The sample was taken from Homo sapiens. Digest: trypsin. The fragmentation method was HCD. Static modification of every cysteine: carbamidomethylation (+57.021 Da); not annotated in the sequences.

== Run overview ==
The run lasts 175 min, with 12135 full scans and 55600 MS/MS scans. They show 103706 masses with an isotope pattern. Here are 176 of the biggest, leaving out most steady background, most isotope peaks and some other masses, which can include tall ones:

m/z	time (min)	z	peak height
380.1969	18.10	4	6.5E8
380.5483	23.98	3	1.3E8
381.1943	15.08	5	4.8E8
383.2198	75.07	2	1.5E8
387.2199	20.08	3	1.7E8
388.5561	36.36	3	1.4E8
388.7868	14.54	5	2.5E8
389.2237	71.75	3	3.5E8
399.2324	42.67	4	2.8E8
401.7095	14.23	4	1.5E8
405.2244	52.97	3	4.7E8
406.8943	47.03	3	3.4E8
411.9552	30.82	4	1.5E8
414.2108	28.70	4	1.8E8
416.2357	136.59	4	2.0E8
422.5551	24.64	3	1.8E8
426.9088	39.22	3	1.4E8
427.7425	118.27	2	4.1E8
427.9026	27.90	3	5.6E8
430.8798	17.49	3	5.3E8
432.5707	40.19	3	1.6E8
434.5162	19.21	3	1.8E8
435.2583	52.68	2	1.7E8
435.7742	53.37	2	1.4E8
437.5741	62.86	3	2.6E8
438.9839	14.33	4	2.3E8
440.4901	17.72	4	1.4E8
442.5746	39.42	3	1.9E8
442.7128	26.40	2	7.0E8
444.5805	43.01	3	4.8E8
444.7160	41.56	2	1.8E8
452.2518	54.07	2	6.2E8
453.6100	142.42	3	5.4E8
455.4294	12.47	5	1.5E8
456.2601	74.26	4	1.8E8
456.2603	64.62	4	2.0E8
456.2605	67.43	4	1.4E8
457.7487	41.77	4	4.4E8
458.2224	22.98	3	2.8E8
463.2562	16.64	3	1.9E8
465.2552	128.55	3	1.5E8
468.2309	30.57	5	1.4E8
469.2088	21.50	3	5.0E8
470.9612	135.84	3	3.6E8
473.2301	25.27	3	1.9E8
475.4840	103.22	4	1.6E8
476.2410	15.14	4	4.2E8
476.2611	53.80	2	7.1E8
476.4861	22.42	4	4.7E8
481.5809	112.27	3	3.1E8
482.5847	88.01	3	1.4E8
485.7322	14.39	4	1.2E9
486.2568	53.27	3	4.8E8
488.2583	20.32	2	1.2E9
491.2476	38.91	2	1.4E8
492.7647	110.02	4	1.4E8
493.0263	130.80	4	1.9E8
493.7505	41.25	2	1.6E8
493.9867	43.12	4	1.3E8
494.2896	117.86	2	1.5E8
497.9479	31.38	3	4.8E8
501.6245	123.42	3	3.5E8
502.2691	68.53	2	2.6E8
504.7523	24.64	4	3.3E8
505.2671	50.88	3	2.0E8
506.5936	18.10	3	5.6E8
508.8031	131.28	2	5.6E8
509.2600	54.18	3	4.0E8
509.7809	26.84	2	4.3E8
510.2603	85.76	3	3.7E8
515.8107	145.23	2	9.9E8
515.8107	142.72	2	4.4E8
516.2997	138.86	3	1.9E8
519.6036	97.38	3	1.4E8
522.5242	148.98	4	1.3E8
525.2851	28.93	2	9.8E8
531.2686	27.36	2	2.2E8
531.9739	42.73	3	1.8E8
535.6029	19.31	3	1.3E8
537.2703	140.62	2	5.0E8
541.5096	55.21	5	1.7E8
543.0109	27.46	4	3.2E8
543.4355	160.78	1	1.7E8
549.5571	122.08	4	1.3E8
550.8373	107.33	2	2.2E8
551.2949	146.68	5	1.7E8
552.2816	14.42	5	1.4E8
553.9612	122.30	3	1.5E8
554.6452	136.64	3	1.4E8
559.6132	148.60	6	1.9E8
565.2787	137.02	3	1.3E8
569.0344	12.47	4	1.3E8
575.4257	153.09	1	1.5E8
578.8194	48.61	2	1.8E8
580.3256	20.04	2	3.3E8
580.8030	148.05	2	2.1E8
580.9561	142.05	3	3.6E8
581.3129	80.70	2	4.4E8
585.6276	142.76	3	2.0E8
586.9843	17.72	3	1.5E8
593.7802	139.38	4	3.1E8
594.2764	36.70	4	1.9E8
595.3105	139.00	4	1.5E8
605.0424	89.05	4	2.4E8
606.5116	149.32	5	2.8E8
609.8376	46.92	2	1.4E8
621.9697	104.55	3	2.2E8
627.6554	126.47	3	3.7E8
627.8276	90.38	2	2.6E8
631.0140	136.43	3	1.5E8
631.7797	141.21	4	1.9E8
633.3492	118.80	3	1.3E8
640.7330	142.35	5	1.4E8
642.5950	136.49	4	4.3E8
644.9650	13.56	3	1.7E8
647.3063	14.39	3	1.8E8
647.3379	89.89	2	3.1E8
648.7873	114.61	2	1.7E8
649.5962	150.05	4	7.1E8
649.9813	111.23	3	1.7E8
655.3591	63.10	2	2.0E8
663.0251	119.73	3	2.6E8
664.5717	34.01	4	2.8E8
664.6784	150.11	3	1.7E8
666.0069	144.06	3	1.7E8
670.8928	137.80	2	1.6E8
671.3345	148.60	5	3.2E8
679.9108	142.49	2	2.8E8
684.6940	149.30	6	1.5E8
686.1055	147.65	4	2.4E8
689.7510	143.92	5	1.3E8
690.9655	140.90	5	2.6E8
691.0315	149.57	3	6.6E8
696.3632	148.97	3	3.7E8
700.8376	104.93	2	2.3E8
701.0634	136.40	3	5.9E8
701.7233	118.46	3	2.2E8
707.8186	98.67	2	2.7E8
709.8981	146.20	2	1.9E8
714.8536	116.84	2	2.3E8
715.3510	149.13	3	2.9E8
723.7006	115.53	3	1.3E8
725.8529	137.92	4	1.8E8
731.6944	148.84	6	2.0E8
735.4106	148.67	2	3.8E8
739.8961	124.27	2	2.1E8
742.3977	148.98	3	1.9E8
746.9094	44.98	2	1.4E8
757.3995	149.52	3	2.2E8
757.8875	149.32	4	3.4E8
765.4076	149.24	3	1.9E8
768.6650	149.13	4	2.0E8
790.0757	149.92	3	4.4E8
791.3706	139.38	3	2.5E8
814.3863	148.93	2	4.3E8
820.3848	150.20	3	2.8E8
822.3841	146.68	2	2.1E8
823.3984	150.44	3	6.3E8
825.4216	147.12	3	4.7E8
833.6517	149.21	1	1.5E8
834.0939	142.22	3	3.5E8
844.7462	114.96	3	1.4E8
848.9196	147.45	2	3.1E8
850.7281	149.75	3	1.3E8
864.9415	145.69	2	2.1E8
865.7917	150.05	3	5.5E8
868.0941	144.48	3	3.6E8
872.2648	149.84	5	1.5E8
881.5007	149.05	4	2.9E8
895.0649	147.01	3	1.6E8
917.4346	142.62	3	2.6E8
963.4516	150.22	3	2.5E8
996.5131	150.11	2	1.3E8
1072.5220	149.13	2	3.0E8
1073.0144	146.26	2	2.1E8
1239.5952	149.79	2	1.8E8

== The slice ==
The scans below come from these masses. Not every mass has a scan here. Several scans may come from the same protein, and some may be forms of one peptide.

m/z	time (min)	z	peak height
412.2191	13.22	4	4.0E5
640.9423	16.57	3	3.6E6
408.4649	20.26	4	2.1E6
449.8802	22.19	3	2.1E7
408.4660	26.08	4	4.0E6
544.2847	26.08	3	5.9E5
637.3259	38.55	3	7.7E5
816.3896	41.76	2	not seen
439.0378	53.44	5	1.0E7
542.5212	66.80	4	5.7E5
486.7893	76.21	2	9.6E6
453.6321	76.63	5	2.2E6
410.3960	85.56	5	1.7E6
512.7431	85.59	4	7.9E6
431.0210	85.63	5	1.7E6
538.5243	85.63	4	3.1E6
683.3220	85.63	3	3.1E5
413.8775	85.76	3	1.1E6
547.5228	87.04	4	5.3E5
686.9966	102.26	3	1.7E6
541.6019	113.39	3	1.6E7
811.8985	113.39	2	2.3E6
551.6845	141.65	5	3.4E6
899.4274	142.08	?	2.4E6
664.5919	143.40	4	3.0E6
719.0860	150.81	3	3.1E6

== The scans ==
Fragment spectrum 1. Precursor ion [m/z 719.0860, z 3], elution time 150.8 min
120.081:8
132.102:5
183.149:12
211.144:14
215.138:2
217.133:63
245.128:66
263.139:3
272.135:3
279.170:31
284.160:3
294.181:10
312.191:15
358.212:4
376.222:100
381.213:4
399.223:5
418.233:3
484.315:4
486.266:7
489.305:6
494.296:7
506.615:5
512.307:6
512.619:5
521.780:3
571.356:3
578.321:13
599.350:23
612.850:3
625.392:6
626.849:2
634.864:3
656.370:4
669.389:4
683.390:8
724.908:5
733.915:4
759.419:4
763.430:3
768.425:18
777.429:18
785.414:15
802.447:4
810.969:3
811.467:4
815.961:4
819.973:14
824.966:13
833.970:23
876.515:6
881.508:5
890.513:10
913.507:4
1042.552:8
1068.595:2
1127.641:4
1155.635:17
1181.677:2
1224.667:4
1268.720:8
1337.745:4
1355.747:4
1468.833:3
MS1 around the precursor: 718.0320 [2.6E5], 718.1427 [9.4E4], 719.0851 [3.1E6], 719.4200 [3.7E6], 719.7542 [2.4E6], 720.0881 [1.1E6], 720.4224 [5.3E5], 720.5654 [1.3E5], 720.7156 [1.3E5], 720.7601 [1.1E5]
Candidate: RDTLLGEKELPLTSLLPFL
Assignment confidence: firm
Assigned peaks:
120.081	immonium F
132.102	y_1
183.149	internal LP-28
211.144	internal LP
215.138	internal TL
217.133	internal PF-28
245.128	internal PF
272.135	b_2
279.170	y_2
294.181	internal PLT-18
312.191	internal PLT
358.212	y_3-18
376.222	y_3
399.223	internal PLTS
486.266	b_4
489.305	y_4
512.307	internal PLTSL
521.780	b_9(2+)
571.356	a_5
578.321	b_10(2+)
599.350	b_5
625.392	internal PLTSLL
626.849	b_11(2+)
656.370	b_6
683.390	b_12(2+)
724.908	b_13-18(2+)
733.915	b_13(2+)
768.425	b_14-18(2+)
777.429	b_14(2+)
785.414	b_7
824.966	b_15-18(2+)
833.970	b_15(2+)
881.508	b_16-18(2+)
890.513	b_16(2+)
913.507	b_8
1042.552	b_9
1127.641	a_10
1155.635	b_10

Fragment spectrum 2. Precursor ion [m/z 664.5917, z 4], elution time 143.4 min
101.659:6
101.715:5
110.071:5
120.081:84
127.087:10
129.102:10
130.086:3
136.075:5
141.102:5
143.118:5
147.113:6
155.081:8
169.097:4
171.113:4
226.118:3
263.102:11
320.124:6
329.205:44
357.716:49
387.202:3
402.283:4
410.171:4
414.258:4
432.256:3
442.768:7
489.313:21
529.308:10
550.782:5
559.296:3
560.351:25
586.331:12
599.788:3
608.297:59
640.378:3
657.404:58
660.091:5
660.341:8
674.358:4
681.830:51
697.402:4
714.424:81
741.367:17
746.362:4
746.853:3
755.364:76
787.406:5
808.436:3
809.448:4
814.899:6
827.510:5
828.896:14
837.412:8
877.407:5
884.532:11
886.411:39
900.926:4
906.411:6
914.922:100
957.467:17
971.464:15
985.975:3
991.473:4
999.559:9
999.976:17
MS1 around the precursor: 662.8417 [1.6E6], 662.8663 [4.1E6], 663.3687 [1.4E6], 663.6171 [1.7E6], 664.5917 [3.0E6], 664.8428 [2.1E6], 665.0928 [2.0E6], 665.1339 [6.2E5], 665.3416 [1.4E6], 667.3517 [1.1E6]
Candidate: NSRRPVFNEDFFFDGLGPASVRK
Assignment confidence: firm
Assigned peaks:
120.081	immonium F
127.087	internal GP-28
129.102	y_1-18
130.086	y_1-17
141.102	internal PA-28
143.118	internal GL-28
147.113	y_1
155.081	internal GP
169.097	internal PA
171.113	internal GL
226.118	internal GPA
263.102	internal DF
320.124	internal FDG
329.205	y_6(2+)
357.716	y_7(2+)
402.283	y_3
410.171	internal DFF
414.258	y_8(2+)
442.768	y_9(2+)
489.313	y_4
550.782	b_9(2+)
560.351	y_5
599.788	b_10-17(2+)
608.297	b_10(2+)
640.378	y_6-17
657.404	y_6
660.091	p-18(4+)
660.341	p-18(4+) isotope
681.830	b_11(2+)
697.402	y_7-17
714.424	y_7
746.362	b_12-18(2+)
746.853	b_12-17(2+)
755.364	b_12(2+)
827.510	y_8
828.896	b_13(2+)
877.407	b_14-18(2+)
884.532	y_9
886.411	b_14(2+)
906.411	b_15-17(2+)
914.922	b_15(2+)
971.464	b_16(2+)
999.559	y_10
999.976	b_17(2+)

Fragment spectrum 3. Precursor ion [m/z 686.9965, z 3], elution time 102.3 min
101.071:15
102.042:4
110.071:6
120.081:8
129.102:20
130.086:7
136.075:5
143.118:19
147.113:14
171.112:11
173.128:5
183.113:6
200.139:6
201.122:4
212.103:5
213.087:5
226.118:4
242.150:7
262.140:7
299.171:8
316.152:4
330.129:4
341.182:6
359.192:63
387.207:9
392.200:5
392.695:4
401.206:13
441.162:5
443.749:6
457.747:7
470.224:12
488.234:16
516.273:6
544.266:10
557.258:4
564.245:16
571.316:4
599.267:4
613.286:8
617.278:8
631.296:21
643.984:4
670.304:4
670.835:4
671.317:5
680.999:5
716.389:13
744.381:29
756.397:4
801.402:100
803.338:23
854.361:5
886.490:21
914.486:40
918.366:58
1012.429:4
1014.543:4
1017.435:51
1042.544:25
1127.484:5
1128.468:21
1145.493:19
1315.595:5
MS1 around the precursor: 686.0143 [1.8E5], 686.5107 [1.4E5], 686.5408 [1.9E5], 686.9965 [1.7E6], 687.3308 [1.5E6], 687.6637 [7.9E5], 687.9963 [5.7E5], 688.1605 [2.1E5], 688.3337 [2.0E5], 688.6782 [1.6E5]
Candidate: NRCLSIGIQVDDAEEPDK
Assignment confidence: firm
Assigned peaks:
101.071	immonium Q
129.102	y_1-18
130.086	y_1-17
143.118	internal IG-28
147.113	y_1
171.112	internal IG
173.128	internal LS-28
183.113	internal LS-18
201.122	internal LS
213.087	internal PD
242.150	internal IQ
262.140	y_2
299.171	internal GIQ
316.152	b_5(2+)
330.129	internal VDD
341.182	y_3-18
359.192	y_3
392.200	b_7-18(2+)
392.695	b_7-17(2+)
401.206	b_7(2+)
457.747	b_8(2+)
470.224	y_4-18
488.234	y_4
516.273	a_4
544.266	b_4
564.245	y_10-18(2+)
599.267	y_5-18
613.286	b_5-18
617.278	y_5
631.296	b_5
670.304	y_6-18
680.999	p-18(3+)
716.389	a_6
744.381	b_6
801.402	b_7
803.338	y_7
886.490	a_8
914.486	b_8
918.366	y_8
1014.543	a_9
1017.435	y_9
1042.544	b_9
1127.484	y_10-18
1128.468	y_10-17
1145.493	y_10
1315.595	y_12

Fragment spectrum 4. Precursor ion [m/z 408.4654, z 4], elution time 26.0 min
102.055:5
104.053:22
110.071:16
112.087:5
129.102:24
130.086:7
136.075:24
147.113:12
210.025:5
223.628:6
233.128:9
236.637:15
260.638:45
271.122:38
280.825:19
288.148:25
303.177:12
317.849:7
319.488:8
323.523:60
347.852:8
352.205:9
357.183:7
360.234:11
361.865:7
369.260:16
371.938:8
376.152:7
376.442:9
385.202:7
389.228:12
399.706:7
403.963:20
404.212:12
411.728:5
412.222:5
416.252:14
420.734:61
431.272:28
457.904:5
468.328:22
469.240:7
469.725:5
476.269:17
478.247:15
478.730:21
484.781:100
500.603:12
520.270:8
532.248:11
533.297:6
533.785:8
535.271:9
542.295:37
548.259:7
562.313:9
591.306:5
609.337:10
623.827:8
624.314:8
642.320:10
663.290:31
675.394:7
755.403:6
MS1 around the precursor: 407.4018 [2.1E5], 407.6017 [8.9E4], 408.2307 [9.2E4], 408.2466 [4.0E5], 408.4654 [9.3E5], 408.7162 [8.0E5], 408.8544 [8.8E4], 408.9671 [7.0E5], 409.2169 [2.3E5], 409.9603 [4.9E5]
Candidate: MRPYN[+0.9840]HRLMAGRK
Assignment confidence: firm
Assigned peaks:
104.053	immonium M
110.071	immonium H
112.087	immonium R-17
129.102	y_1-18
130.086	y_1-17
136.075	immonium Y
147.113	y_1
271.122	b_2-17
288.148	b_2
319.488	b_7(3+)
323.523	y_8(3+)
357.183	b_8(3+)
360.234	y_3
361.865	y_9(3+)
376.152	internal PYN[+0.9840]
385.202	b_3
403.963	p-18(4+)
404.212	p-17(4+)
416.252	y_7(2+)
431.272	y_4
469.725	b_7-18(2+)
476.269	y_8-17(2+)
478.730	b_7(2+)
484.781	y_8(2+)
500.603	y_12(3+)
520.270	a_4
532.248	internal RPYN[+0.9840]
533.785	y_9-17(2+)
535.271	b_8(2+)
542.295	y_9(2+)
548.259	b_4
562.313	y_5
623.827	y_10(2+)
663.290	b_5
675.394	y_6

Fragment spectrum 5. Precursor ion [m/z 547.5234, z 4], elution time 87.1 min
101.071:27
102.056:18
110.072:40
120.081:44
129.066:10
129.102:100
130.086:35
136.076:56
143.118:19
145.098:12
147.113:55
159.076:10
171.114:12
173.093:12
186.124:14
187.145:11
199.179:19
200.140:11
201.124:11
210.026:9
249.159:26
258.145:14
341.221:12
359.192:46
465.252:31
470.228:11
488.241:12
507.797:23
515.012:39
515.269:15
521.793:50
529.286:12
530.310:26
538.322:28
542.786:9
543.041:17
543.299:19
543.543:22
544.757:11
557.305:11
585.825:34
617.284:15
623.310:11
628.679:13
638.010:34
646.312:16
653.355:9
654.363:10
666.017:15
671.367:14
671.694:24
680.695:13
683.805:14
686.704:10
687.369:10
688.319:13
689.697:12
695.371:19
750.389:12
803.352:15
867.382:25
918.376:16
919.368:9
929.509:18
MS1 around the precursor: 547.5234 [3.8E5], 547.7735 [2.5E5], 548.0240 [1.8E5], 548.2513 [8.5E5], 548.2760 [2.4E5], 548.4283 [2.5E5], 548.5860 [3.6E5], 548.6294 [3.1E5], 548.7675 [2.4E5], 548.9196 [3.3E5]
Against scan 3, this peptide measures about 128.10 Da heavier. The peaks in common include that scan's y_1, y_3, y_4, y_5, y_7 and y_8. Moved by the same mass, divided by the ion's charge: scan 3's b_7 to 929.509 (b_8 here), b_7(2+) to 465.252 (b_8(2+) here), b_8(2+) to 521.793 (b_9(2+) here).
Candidate: KNRCLSIGIQVDDAEEPDK
Assignment confidence: firm
Assigned peaks:
101.071	immonium Q
102.056	immonium E
129.102	y_1-18
130.086	y_1-17
147.113	y_1
258.145	internal SIG
341.221	internal IQV
359.192	y_3
465.252	b_8(2+)
470.228	y_4-18
488.241	y_4
521.793	b_9(2+)
585.825	b_10(2+)
617.284	y_5
654.363	b_5-18
688.319	y_6
750.389	b_13(2+)
803.352	y_7
918.376	y_8
929.509	b_8

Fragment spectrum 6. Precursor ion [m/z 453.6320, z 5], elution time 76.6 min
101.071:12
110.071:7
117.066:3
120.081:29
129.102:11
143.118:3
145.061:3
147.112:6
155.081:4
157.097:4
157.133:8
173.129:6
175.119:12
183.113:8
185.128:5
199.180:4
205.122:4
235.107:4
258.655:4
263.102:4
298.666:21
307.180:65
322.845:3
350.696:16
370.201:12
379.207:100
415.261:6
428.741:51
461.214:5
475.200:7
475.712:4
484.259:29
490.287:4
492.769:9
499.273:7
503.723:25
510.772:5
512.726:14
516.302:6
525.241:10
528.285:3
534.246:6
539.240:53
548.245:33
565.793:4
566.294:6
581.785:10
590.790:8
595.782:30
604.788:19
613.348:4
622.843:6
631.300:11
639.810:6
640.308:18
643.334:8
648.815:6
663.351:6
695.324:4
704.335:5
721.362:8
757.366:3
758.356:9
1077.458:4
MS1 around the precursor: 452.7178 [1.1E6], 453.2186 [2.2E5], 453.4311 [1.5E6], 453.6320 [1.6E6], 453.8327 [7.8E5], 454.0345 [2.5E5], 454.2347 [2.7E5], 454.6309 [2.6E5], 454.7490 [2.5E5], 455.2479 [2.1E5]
Candidate: ESLFHSEHGALAQVGSPGAGRR at M+1
Assignment confidence: good
Assigned peaks:
101.071	immonium Q
110.071	immonium H
117.066	internal GS-28
120.081	immonium F
129.102	internal VG-28
145.061	internal GS
155.081	internal PG
157.097	internal VG
157.133	internal AL-28
175.119	y_1
185.128	internal AL
205.122	y_6(3+)
258.655	y_5(2+)
298.666	y_6-17(2+)
307.180	y_6(2+)
350.696	y_7(2+)
370.201	y_8-18(2+)
379.207	y_8(2+)
428.741	y_9(2+)
484.259	y_10-17(2+)
492.769	y_10(2+)
499.273	y_5-17
503.723	b_9-18(2+)
512.726	b_9(2+)
516.302	y_5
528.285	y_11(2+)
539.240	b_10-18(2+)
548.245	b_10(2+)
595.782	b_11-18(2+)
604.788	b_11(2+)
613.348	y_6
631.300	b_12-18(2+)
640.308	b_12(2+)
695.324	b_13-18(2+)
704.335	b_13(2+)

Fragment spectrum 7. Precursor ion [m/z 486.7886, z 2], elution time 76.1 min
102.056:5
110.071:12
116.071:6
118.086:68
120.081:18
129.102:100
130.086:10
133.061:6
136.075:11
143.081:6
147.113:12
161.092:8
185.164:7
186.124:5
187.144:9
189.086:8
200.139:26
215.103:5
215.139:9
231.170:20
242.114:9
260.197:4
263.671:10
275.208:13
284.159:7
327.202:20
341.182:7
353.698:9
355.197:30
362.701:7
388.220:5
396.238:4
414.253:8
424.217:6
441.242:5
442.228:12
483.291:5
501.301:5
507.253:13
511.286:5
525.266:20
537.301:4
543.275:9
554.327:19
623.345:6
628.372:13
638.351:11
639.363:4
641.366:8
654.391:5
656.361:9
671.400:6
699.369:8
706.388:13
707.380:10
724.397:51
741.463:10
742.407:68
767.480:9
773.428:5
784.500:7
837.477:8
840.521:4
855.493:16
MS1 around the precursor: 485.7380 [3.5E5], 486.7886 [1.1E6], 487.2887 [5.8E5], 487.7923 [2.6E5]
Candidate: AKPSGISTIV
Assignment confidence: firm
Assigned peaks:
118.086	y_1
200.139	b_2
231.170	y_2
242.114	internal PSG
355.197	internal PSGI
362.701	b_8-18(2+)
424.217	b_5-17
441.242	b_5
442.228	internal PSGIS
537.301	b_6-17
543.275	internal PSGIST
554.327	b_6
623.345	b_7-18
641.366	b_7
724.397	b_8-18
742.407	b_8
773.428	y_8
837.477	b_9-18
855.493	b_9

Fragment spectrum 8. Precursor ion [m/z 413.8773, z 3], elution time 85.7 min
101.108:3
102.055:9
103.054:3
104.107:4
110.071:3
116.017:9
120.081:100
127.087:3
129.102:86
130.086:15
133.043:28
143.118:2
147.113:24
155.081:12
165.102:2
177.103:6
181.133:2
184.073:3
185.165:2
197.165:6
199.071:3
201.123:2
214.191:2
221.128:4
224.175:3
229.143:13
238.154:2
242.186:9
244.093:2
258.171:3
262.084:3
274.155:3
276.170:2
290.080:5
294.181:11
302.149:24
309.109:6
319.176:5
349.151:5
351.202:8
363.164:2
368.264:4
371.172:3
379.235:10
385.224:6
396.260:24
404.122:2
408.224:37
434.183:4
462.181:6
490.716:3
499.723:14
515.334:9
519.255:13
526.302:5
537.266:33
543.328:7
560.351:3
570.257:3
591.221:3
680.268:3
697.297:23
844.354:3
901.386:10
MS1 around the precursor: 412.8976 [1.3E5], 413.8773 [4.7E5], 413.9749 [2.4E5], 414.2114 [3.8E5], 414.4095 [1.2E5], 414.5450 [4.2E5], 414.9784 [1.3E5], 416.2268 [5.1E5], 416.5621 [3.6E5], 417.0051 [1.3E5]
Candidate: KIPGFCEGGFK
Assignment confidence: firm
Assigned peaks:
101.108	a_1
102.055	immonium E
120.081	immonium F
127.087	internal PG-28
129.102	y_1-18
130.086	y_1-17
133.043	immonium C(cam)
147.113	y_1
155.081	internal PG
214.191	a_2
224.175	b_2-18
242.186	b_2
244.093	internal EGG
262.084	internal CE-28
276.170	y_2-18
290.080	internal CE
294.181	y_2
302.149	internal PGF
349.151	y_6(2+)
351.202	y_3
368.264	a_4
379.235	b_4-17
396.260	b_4
404.122	internal CEGG
408.224	y_4
462.181	internal PGFC
490.716	y_9-18(2+)
499.723	y_9(2+)
515.334	a_5
519.255	y_5-18
526.302	b_5-17
537.266	y_5
543.328	b_5
591.221	internal PGFCE
680.268	y_6-17
697.297	y_6
901.386	y_8

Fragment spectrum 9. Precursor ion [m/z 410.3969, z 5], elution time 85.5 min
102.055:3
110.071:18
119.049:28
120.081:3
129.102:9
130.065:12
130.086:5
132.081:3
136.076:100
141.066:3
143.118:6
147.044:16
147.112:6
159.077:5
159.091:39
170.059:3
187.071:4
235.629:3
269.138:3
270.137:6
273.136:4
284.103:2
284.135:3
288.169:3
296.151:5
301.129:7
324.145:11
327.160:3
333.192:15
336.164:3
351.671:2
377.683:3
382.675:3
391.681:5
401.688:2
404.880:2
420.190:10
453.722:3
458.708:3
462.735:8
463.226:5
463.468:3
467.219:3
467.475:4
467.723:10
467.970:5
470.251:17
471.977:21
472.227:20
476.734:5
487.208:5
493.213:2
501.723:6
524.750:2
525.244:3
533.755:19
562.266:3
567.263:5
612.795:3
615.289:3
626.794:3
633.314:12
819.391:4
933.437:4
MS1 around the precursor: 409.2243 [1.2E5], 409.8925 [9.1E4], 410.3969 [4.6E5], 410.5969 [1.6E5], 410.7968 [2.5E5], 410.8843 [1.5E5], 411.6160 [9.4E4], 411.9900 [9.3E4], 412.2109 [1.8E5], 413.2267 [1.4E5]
Candidate: YGESRHSQGINWYHWK
Assignment confidence: good
Assigned peaks:
102.055	immonium E
110.071	immonium H
129.102	y_1-18
130.086	y_1-17
136.076	immonium Y
147.112	y_1
159.077	internal GE-28
159.091	immonium W
187.071	internal GE
235.629	y_3(2+)
273.136	internal NW-28
296.151	internal HW-28
301.129	internal NW
324.145	internal HW
333.192	y_2
401.688	y_5-17(2+)
458.708	y_6-17(2+)
467.219	y_6(2+)
470.251	y_3
487.208	internal WYH
493.213	b_9-17(2+)
501.723	b_9(2+)
615.289	b_11(2+)
633.314	y_4
819.391	y_5
933.437	y_6

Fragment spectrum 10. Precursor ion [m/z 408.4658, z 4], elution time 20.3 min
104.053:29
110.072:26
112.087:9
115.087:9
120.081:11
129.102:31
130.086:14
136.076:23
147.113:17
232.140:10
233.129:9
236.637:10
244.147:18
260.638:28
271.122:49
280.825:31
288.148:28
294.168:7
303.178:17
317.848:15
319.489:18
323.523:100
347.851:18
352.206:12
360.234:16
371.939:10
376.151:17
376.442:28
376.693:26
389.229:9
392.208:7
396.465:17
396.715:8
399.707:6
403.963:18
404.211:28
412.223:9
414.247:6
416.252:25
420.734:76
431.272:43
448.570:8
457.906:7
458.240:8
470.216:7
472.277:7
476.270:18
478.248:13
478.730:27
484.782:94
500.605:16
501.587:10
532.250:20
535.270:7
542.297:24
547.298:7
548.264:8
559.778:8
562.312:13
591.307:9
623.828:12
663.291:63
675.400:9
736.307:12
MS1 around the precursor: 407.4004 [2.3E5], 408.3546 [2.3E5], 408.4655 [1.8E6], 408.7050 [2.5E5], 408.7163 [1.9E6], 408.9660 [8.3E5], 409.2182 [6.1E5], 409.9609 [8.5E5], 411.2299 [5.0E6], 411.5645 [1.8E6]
Same precursor as scan 4, but 6 min earlier. Recurring here: scan 4's y_5, y_6, y_7(2+), y_8(2+), y_8(3+), y_9(2+), y_10(2+) and y_12(3+).
Candidate: MRPYN[+0.9840]HRLMAGRK
Assignment confidence: firm
Assigned peaks:
104.053	immonium M
110.072	immonium H
112.087	immonium R-17
129.102	y_1-18
130.086	y_1-17
136.076	immonium Y
147.113	y_1
271.122	b_2-17
288.148	b_2
294.168	internal HR
319.489	b_7(3+)
323.523	y_8(3+)
360.234	y_3
376.151	internal PYN[+0.9840]
403.963	p-18(4+)
404.211	p-17(4+)
414.247	y_4-17
416.252	y_7(2+)
431.272	y_4
448.570	y_11(3+)
470.216	b_7-17(2+)
476.270	y_8-17(2+)
478.730	b_7(2+)
484.782	y_8(2+)
500.605	y_12(3+)
532.250	internal RPYN[+0.9840]
535.270	b_8(2+)
542.297	y_9(2+)
548.264	b_4
562.312	y_5
623.828	y_10(2+)
663.291	b_5
675.400	y_6

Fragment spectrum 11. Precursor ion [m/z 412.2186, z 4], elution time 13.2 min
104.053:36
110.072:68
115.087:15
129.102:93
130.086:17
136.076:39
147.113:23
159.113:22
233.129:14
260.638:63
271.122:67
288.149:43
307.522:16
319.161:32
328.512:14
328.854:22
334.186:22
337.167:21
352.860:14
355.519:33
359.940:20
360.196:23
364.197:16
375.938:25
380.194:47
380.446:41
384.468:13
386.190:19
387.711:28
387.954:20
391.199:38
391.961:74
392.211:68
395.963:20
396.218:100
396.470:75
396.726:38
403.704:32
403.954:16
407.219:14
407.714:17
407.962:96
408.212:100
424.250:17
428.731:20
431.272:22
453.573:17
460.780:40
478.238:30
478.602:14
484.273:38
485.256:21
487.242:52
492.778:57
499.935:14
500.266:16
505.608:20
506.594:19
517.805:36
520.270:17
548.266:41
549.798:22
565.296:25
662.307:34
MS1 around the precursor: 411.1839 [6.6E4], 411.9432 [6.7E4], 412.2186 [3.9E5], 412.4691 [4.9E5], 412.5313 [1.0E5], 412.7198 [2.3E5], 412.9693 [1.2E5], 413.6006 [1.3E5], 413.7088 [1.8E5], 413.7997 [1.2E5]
Against scan 10, this peptide measures about 15.01 Da heavier. Shared peaks include scan 10's b_2, b_4, y_1 and y_4. Moved by the same mass, divided by the ion's charge: that scan's y_9(2+) to 549.798, y_11(3+) to 453.573, y_12(3+) to 505.608.
Candidate: MRPYNHRLM[+15.9949]AGRK
Assignment confidence: firm
Assigned peaks:
104.053	immonium M
110.072	immonium H
129.102	y_1-18
130.086	y_1-17
136.076	immonium Y
147.113	y_1
271.122	b_2-17
288.149	b_2
319.161	b_7(3+)
328.854	y_8(3+)
396.218	p-64(4+)
396.470	p-64(4+) isotope
407.714	p-18(4+)
407.962	p-17(4+)
408.212	internal NHR
424.250	y_7(2+)
431.272	y_4
453.573	y_11(3+)
460.780	y_8-64(2+)
478.238	b_7(2+)
492.778	y_8(2+)
505.608	y_12(3+)
517.805	y_9-64(2+)
520.270	a_4
548.266	b_4
549.798	y_9(2+)
662.307	b_5

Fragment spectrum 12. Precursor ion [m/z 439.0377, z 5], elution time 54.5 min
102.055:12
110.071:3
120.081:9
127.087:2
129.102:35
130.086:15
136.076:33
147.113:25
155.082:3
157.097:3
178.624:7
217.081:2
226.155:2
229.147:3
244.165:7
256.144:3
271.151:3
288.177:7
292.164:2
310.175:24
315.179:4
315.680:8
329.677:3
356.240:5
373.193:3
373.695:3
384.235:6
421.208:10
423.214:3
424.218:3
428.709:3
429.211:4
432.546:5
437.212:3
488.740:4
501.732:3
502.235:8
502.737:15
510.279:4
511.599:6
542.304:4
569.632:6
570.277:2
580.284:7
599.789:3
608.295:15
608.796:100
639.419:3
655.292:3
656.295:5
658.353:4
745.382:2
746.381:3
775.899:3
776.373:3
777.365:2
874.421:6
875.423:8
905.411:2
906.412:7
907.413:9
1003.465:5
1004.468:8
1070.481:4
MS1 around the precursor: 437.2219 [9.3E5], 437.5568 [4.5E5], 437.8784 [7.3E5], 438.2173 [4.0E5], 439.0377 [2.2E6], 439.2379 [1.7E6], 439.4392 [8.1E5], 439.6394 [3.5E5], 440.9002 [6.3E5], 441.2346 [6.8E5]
Candidate: GRGITGVEDKESWHGKPLPK
Assignment confidence: good
Assigned peaks:
102.055	immonium E
110.071	immonium H
129.102	y_1-18
130.086	y_1-17
147.113	y_1
226.155	y_2-18
244.165	y_2
271.151	b_3
356.240	a_4
384.235	b_4
542.304	b_6
569.632	y_15(3+)
639.419	y_6
775.899	y_13(2+)

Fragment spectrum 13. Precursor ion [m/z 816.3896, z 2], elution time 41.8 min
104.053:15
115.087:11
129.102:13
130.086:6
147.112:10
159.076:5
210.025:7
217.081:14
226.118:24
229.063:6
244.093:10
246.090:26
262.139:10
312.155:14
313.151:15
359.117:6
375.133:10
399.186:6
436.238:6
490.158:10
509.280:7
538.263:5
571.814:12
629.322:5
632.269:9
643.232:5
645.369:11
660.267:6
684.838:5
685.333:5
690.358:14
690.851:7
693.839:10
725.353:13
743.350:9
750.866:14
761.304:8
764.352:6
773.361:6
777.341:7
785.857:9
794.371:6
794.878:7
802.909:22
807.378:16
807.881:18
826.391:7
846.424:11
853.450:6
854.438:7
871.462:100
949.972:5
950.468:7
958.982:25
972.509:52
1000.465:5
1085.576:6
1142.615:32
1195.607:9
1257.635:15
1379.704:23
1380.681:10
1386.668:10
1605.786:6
Candidate: MNEDGLTPEQRVDK
Assignment confidence: firm
Assigned peaks:
104.053	immonium M
129.102	y_1-18
130.086	y_1-17
147.112	y_1
229.063	b_2-17
244.093	internal NE
246.090	b_2
262.139	y_2
359.117	internal NED
375.133	b_3
436.238	y_7(2+)
490.158	b_4
571.814	y_10(2+)
629.322	y_11(2+)
632.269	a_6
643.232	b_6-17
645.369	y_5
660.267	b_6
684.838	y_12-18(2+)
685.333	y_12-17(2+)
693.839	y_12(2+)
725.353	internal PEQRVD
750.866	y_13(2+)
761.304	b_7
807.378	p-18(2+)
807.881	p-17(2+)
853.450	y_7-18
854.438	y_7-17
871.462	y_7
972.509	y_8
1085.576	y_9
1142.615	y_10
1257.635	y_11
1386.668	y_12

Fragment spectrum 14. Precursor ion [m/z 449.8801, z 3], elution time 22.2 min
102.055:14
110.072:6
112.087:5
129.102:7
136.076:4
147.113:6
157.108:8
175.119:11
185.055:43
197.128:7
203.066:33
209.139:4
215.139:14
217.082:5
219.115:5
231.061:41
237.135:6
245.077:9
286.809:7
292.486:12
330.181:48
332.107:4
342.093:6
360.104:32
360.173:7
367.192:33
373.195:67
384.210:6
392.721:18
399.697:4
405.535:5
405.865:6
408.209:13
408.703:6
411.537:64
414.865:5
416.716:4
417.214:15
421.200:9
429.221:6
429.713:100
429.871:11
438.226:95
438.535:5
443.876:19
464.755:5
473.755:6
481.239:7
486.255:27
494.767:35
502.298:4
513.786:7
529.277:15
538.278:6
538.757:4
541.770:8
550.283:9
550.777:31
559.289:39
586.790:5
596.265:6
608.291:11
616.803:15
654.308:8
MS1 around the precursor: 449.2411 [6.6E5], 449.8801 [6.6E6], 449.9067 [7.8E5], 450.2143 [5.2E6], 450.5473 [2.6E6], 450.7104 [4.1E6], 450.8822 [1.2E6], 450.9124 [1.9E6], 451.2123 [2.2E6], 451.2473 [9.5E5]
Candidate: DDEIPCRRMR
Assignment confidence: firm
Assigned peaks:
102.055	immonium E
112.087	immonium R-17
157.108	y_1-18
175.119	y_1
203.066	a_2
217.082	internal DE-28
231.061	b_2
245.077	internal DE
330.181	y_7(3+)
332.107	a_3
342.093	b_3-18
360.104	b_3
373.195	y_8(3+)
411.537	y_9(3+)
429.713	y_6-17(2+)
438.226	y_6(2+)
443.876	p-18(3+)
486.255	y_7-17(2+)
494.767	y_7(2+)
550.283	y_8-18(2+)
550.777	y_8-17(2+)
559.289	y_8(2+)
608.291	y_9-17(2+)
616.803	y_9(2+)

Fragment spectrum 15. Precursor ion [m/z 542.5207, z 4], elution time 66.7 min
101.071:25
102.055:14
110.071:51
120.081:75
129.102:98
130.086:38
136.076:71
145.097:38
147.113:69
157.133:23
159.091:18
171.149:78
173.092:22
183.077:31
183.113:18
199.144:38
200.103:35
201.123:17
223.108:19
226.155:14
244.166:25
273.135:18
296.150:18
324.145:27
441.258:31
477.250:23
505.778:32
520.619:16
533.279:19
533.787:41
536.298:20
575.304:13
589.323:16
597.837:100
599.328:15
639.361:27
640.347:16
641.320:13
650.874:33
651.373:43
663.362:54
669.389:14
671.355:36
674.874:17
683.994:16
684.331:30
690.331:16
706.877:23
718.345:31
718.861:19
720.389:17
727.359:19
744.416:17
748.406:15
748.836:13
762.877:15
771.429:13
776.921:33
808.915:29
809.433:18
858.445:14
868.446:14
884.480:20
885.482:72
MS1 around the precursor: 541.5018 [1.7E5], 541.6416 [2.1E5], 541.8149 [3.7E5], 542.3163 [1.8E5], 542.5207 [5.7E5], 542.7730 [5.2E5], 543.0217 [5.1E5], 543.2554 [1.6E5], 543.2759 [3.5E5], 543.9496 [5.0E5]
Candidate: AQTSYGFAM[+15.9949]LAESPHTRRK
Assignment confidence: firm
Assigned peaks:
101.071	immonium Q
102.055	immonium E
110.071	immonium H
120.081	immonium F
129.102	y_1-18
130.086	y_1-17
136.076	immonium Y
147.113	y_1
183.077	b_2-17
200.103	b_2
441.258	y_7(2+)
505.778	y_8(2+)
589.323	y_10-17(2+)
597.837	y_10(2+)
639.361	y_11-64(2+)
671.355	y_11(2+)
674.874	y_12-64(2+)
706.877	y_12(2+)
776.921	y_14-64(2+)
808.915	y_14(2+)

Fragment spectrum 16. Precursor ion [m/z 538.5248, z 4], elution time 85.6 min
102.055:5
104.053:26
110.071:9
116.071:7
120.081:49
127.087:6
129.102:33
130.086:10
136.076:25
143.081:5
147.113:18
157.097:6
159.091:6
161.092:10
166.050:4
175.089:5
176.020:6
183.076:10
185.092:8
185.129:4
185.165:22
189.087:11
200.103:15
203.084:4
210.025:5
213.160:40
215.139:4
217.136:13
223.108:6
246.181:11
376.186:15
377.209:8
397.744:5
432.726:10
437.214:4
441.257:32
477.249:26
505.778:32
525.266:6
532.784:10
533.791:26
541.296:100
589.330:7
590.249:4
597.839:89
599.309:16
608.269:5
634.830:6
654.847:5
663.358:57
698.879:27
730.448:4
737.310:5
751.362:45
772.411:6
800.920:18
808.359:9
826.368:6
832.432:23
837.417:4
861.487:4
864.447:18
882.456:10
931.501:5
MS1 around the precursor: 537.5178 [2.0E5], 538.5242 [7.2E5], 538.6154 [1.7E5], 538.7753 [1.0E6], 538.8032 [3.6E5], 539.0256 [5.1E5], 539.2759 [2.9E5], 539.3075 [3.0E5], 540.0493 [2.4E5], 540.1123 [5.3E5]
Relative to scan 15, this peptide measures about 15.98 Da lighter. The peaks in common include that scan's b_2, y_1, y_7(2+), y_8(2+) and y_10(2+). Shifted by that mass, divided by the ion's charge: scan 15's y_11(2+) to 663.358, y_12(2+) to 698.879, y_14(2+) to 800.920.
Candidate: AQTSYGFAMLAESPHTRRK
Assignment confidence: firm
Assigned peaks:
102.055	immonium E
104.053	immonium M
110.071	immonium H
120.081	immonium F
129.102	y_1-18
130.086	y_1-17
136.076	immonium Y
147.113	y_1
157.097	internal SP-28
161.092	internal TS-28
175.089	internal AM-28
183.076	b_2-17
185.092	internal SP
185.129	internal LA
189.087	internal TS
200.103	b_2
203.084	internal AM
397.744	y_6(2+)
441.257	y_7(2+)
505.778	y_8(2+)
532.784	y_9-17(2+)
541.296	y_9(2+)
589.330	y_10-17(2+)
597.839	y_10(2+)
608.269	b_6
654.847	y_11-17(2+)
663.358	y_11(2+)
698.879	y_12(2+)
772.411	y_13(2+)
800.920	y_14(2+)
808.359	b_8-18
826.368	b_8
882.456	y_15(2+)

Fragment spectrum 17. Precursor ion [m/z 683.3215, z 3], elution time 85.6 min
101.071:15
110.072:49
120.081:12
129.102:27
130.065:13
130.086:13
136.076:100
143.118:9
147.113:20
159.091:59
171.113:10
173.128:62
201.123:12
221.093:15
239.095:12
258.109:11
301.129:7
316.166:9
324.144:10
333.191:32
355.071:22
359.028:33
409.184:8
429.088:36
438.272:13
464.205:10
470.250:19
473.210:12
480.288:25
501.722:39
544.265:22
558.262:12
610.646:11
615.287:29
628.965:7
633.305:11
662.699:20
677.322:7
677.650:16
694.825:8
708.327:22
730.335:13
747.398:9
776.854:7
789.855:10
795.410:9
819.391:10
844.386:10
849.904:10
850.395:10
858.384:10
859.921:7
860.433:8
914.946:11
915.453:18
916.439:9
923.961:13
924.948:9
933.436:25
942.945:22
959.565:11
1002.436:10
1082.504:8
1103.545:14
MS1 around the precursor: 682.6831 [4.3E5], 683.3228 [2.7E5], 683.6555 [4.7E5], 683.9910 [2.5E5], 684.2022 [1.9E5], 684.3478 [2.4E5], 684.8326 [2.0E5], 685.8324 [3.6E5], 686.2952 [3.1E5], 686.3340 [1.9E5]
The same neutral mass as scan 9, at another charge and at about the same time. Shared peaks include that scan's b_9(2+), b_11(2+), y_1, y_2, y_3, y_4, y_5 and y_6.
Candidate: YGESRHSQGINWYHWK
Assignment confidence: firm
Assigned peaks:
101.071	immonium Q
110.072	immonium H
129.102	y_1-18
130.086	y_1-17
136.076	immonium Y
143.118	internal GI-28
147.113	y_1
159.091	immonium W
171.113	internal GI
221.093	b_2
301.129	internal NW
316.166	y_2-17
324.144	internal HW
333.191	y_2
409.184	b_7(2+)
464.205	b_8-18(2+)
470.250	y_3
473.210	b_8(2+)
501.722	b_9(2+)
558.262	b_10(2+)
615.287	b_11(2+)
628.965	y_15(3+)
633.305	y_4
677.322	p-18(3+)
677.650	p-17(3+)
708.327	b_12(2+)
789.855	b_13(2+)
819.391	y_5
849.904	y_13(2+)
858.384	b_14(2+)
933.436	y_6
942.945	y_15(2+)
1002.436	b_9
1103.545	y_8

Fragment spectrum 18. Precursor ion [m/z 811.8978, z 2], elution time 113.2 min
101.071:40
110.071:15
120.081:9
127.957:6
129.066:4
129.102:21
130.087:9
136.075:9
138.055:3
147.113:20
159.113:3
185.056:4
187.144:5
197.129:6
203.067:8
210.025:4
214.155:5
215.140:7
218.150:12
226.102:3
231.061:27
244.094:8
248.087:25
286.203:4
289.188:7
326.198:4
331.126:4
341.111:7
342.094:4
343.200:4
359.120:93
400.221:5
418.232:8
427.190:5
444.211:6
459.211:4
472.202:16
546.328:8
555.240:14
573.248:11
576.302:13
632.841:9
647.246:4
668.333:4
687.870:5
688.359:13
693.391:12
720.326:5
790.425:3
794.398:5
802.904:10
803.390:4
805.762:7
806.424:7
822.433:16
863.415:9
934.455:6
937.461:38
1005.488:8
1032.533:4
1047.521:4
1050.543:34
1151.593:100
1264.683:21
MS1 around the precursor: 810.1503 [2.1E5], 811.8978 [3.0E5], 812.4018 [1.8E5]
Candidate: DDQITLDEFKEAAK
Assignment confidence: firm
Assigned peaks:
101.071	immonium Q
120.081	immonium F
129.102	y_1-18
130.087	y_1-17
147.113	y_1
187.144	internal IT-28
197.129	internal IT-18
203.067	a_2
215.140	internal IT
218.150	y_2
231.061	b_2
244.094	internal DQ
289.188	y_3
331.126	a_3
341.111	b_3-18
342.094	b_3-17
343.200	internal QIT
359.120	b_3
400.221	y_4-18
418.232	y_4
444.211	a_4
459.211	internal TLDE
472.202	b_4
546.328	y_5
555.240	b_5-18
573.248	b_5
576.302	y_10(2+)
632.841	y_11(2+)
668.333	b_6-18
687.870	y_12-18(2+)
688.359	y_12-17(2+)
693.391	y_6
802.904	p-18(2+)
803.390	p-17(2+)
822.433	y_7
937.461	y_8
1032.533	y_9-18
1050.543	y_9
1151.593	y_10
1264.683	y_11

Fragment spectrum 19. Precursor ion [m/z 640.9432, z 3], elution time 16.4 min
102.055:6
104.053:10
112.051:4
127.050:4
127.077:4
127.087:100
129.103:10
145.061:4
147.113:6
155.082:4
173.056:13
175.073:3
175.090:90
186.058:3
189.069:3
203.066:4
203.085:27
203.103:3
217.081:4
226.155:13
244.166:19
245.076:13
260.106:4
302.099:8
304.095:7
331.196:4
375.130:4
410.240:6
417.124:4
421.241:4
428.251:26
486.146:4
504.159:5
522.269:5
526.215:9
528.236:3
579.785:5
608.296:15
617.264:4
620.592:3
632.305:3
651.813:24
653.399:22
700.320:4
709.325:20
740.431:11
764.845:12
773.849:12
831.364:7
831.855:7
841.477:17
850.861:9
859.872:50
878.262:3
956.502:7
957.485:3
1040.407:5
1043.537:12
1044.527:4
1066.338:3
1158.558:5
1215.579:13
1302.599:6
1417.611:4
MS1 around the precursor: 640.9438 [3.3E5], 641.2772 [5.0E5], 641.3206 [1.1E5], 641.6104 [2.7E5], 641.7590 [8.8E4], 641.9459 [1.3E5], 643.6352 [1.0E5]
Candidate: AMGDEDSGDSDTSPKPSPK
Assignment confidence: firm
Assigned peaks:
102.055	immonium E
104.053	immonium M
127.050	internal SG-18
129.103	y_1-18
145.061	internal SG
147.113	y_1
173.056	internal GD
175.073	internal DS-28
175.090	a_2
189.069	internal MG
203.066	internal DS
203.085	b_2
217.081	internal DT
226.155	y_2-18
244.166	y_2
245.076	internal DE
260.106	b_3
302.099	internal GDE
304.095	internal MGD
331.196	y_3
375.130	b_4
410.240	y_4-18
417.124	internal GDED
421.241	y_8(2+)
428.251	y_4
522.269	y_10(2+)
579.785	y_11(2+)
608.296	y_12(2+)
617.264	y_18(3+)
651.813	y_13(2+)
653.399	y_6
700.320	y_14-18(2+)
709.325	y_14(2+)
740.431	y_7
764.845	y_15-18(2+)
773.849	y_15(2+)
831.364	y_16(2+)
841.477	y_8
850.861	y_17-18(2+)
859.872	y_17(2+)
956.502	y_9
1043.537	y_10
1158.558	y_11
1215.579	y_12

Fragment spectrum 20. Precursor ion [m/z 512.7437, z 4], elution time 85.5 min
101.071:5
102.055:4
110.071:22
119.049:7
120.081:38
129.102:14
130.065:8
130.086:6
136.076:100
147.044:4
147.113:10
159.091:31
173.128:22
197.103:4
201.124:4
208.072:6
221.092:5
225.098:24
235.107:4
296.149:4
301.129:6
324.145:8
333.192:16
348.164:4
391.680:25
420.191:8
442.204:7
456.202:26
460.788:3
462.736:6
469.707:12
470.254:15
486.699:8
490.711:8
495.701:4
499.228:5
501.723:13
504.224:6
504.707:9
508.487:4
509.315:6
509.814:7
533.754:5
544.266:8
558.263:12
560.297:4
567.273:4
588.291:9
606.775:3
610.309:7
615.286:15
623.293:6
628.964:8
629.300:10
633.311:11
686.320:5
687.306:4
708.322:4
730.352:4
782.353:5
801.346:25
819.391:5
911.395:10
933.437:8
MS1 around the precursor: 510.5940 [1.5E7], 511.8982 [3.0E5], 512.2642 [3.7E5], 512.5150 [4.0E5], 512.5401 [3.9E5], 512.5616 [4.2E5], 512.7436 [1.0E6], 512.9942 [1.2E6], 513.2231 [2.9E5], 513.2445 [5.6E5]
The same neutral mass as scan 9, in a different charge state and at about the same time. Shared peaks include scan 9's b_9(2+), b_11(2+), y_1, y_2, y_3, y_4, y_5 and y_6.
Candidate: YGESRHSQGINWYHWK
Assignment confidence: firm
Assigned peaks:
101.071	immonium Q
102.055	immonium E
110.071	immonium H
129.102	y_1-18
130.086	y_1-17
136.076	immonium Y
147.113	y_1
159.091	immonium W
197.103	internal HS-28
221.092	b_2
225.098	internal HS
296.149	internal HW-28
301.129	internal NW
324.145	internal HW
333.192	y_2
470.254	y_3
501.723	b_9(2+)
508.487	p-17(4+)
558.263	b_10(2+)
606.775	b_11-17(2+)
615.286	b_11(2+)
628.964	y_15(3+)
629.300	y_15(3+) isotope
633.311	y_4
708.322	b_12(2+)
819.391	y_5
933.437	y_6

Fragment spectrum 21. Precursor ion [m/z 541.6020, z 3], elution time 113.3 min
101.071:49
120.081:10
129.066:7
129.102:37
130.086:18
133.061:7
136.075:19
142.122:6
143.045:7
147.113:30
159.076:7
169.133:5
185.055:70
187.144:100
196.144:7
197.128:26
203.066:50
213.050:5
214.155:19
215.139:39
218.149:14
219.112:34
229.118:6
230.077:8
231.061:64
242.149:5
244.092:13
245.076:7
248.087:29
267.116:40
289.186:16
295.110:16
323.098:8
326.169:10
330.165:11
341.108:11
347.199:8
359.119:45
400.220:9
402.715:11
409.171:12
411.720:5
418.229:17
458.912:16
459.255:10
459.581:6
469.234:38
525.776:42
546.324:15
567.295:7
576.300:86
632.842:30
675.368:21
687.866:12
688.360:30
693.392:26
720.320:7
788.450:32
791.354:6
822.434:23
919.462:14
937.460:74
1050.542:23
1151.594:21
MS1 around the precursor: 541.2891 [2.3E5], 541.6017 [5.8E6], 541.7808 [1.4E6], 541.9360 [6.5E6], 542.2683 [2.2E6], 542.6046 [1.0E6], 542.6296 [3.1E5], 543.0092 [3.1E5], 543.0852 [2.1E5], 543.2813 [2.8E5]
Same neutral mass as scan 18, at another charge and at about the same time. The peaks in common include that scan's y_5, y_6, y_7, y_8, y_9, y_10, y_10(2+) and y_11(2+).
Candidate: DDQITLDEFKEAAK
Assignment confidence: firm
Assigned peaks:
101.071	immonium Q
120.081	immonium F
129.102	y_1-18
130.086	y_1-17
147.113	y_1
187.144	internal IT-28
197.128	internal IT-18
203.066	a_2
213.050	b_2-18
214.155	internal QI-28
215.139	internal IT
218.149	y_2
229.118	internal LD
231.061	b_2
242.149	internal QI
244.092	internal DQ
245.076	internal DE
289.186	y_3
330.165	internal TLD
341.108	b_3-18
347.199	y_6(2+)
359.119	b_3
400.220	y_4-18
402.715	y_7-18(2+)
411.720	y_7(2+)
418.229	y_4
469.234	y_8(2+)
525.776	y_9(2+)
546.324	y_5
567.295	y_10-18(2+)
576.300	y_10(2+)
632.842	y_11(2+)
687.866	y_12-18(2+)
688.360	y_12-17(2+)
693.392	y_6
822.434	y_7
937.460	y_8
1050.542	y_9
1151.594	y_10

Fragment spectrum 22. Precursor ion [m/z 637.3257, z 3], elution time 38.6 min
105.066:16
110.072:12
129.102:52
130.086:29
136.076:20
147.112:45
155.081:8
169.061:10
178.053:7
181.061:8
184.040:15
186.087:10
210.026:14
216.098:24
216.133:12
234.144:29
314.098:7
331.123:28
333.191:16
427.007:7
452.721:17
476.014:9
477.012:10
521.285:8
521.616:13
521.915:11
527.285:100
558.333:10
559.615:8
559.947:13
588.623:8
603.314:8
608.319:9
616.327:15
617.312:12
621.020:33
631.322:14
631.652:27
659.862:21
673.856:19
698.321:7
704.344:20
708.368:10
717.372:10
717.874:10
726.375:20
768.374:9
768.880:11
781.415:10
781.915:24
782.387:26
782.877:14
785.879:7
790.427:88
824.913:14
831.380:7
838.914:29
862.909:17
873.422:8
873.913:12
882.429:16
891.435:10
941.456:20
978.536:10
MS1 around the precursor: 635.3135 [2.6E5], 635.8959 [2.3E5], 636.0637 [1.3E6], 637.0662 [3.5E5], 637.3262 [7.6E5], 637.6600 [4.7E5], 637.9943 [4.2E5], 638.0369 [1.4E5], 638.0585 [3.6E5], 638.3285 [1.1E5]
Candidate: SQDPRNPHNDRFVLSK
Assignment confidence: good
Assigned peaks:
110.072	immonium H
129.102	y_1-18
130.086	y_1-17
147.112	y_1
216.098	b_2
216.133	y_2-18
234.144	y_2
314.098	b_3-17
331.123	b_3
527.285	y_13(3+)
608.319	y_15(3+)
631.322	p-18(3+)
631.652	p-17(3+)
698.321	b_6
781.415	y_13-18(2+)
781.915	y_13-17(2+)
790.427	y_13(2+)
838.914	b_14(2+)
873.422	b_15-18(2+)
873.913	b_15-17(2+)
882.429	b_15(2+)
978.536	y_8

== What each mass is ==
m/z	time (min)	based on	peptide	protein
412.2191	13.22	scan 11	MRPYNHRLM[+15.9949]AGRK	TNR
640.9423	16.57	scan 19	AMGDEDSGDSDTSPKPSPK	DLGAP1
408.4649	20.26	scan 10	MRPYN[+0.9840]HRLMAGRK	TNR
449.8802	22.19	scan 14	DDEIPCRRMR	DLGAP1
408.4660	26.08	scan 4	MRPYN[+0.9840]HRLMAGRK	TNR
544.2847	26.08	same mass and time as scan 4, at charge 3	MRPYN[+0.9840]HRLMAGRK	TNR
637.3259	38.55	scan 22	SQDPRNPHNDRFVLSK	TKT
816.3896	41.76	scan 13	MNEDGLTPEQRVDK	VSNL1
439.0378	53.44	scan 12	GRGITGVEDKESWHGKPLPK	TKT
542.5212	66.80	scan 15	AQTSYGFAM[+15.9949]LAESPHTRRK	C2CD4C
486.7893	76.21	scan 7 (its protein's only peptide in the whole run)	AKPSGISTIV	IQSEC1 (rests on one peptide)
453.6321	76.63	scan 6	ESLFHSEHGALAQVGSPGAGRR at M+1	C2CD4C
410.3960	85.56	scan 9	YGESRHSQGINWYHWK	TNR
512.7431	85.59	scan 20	YGESRHSQGINWYHWK	TNR
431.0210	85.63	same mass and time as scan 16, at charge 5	AQTSYGFAMLAESPHTRRK	C2CD4C
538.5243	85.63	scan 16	AQTSYGFAMLAESPHTRRK	C2CD4C
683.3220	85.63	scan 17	YGESRHSQGINWYHWK	TNR
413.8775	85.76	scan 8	KIPGFCEGGFK	SERINC3
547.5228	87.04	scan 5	KNRCLSIGIQVDDAEEPDK	DLGAP1
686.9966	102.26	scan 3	NRCLSIGIQVDDAEEPDK	DLGAP1
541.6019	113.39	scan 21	DDQITLDEFKEAAK	VSNL1
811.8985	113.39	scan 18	DDQITLDEFKEAAK	VSNL1
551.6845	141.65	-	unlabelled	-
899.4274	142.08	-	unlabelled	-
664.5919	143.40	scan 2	NSRRPVFNEDFFFDGLGPASVRK	C2CD4C
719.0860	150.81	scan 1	RDTLLGEKELPLTSLLPFL	C2CD4C

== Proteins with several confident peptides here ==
- Scans 1, 2, 6, 15 and 16: 4 peptides of C2 calcium-dependent domain-containing protein 4C (C2CD4C, Q8TF44). These scans cover residues 144-184, 365-387 and 403-421 of its 421 residues.
- Scans 3, 5, 14 and 19: 4 peptides of Disks large-associated protein 1 (DLGAP1, O14490). These scans cover residues 334-343, 350-368 and 646-664 of its 977 residues.
- Scans 4, 9, 10, 11, 17 and 20: 2 peptides of Tenascin-R (TNR, Q92752). These scans cover residues 1312-1327 and 1340-1352 of its 1358 residues.
- Scans 12 and 22: 2 peptides of Transketolase (TKT, P29401). These scans cover residues 60-75 and 245-264 of its 623 residues.
- Scans 13, 18 and 21: 2 peptides of Visinin-like protein 1 (VSNL1, P62760). These scans cover residues 140-153 and 163-176 of its 191 residues.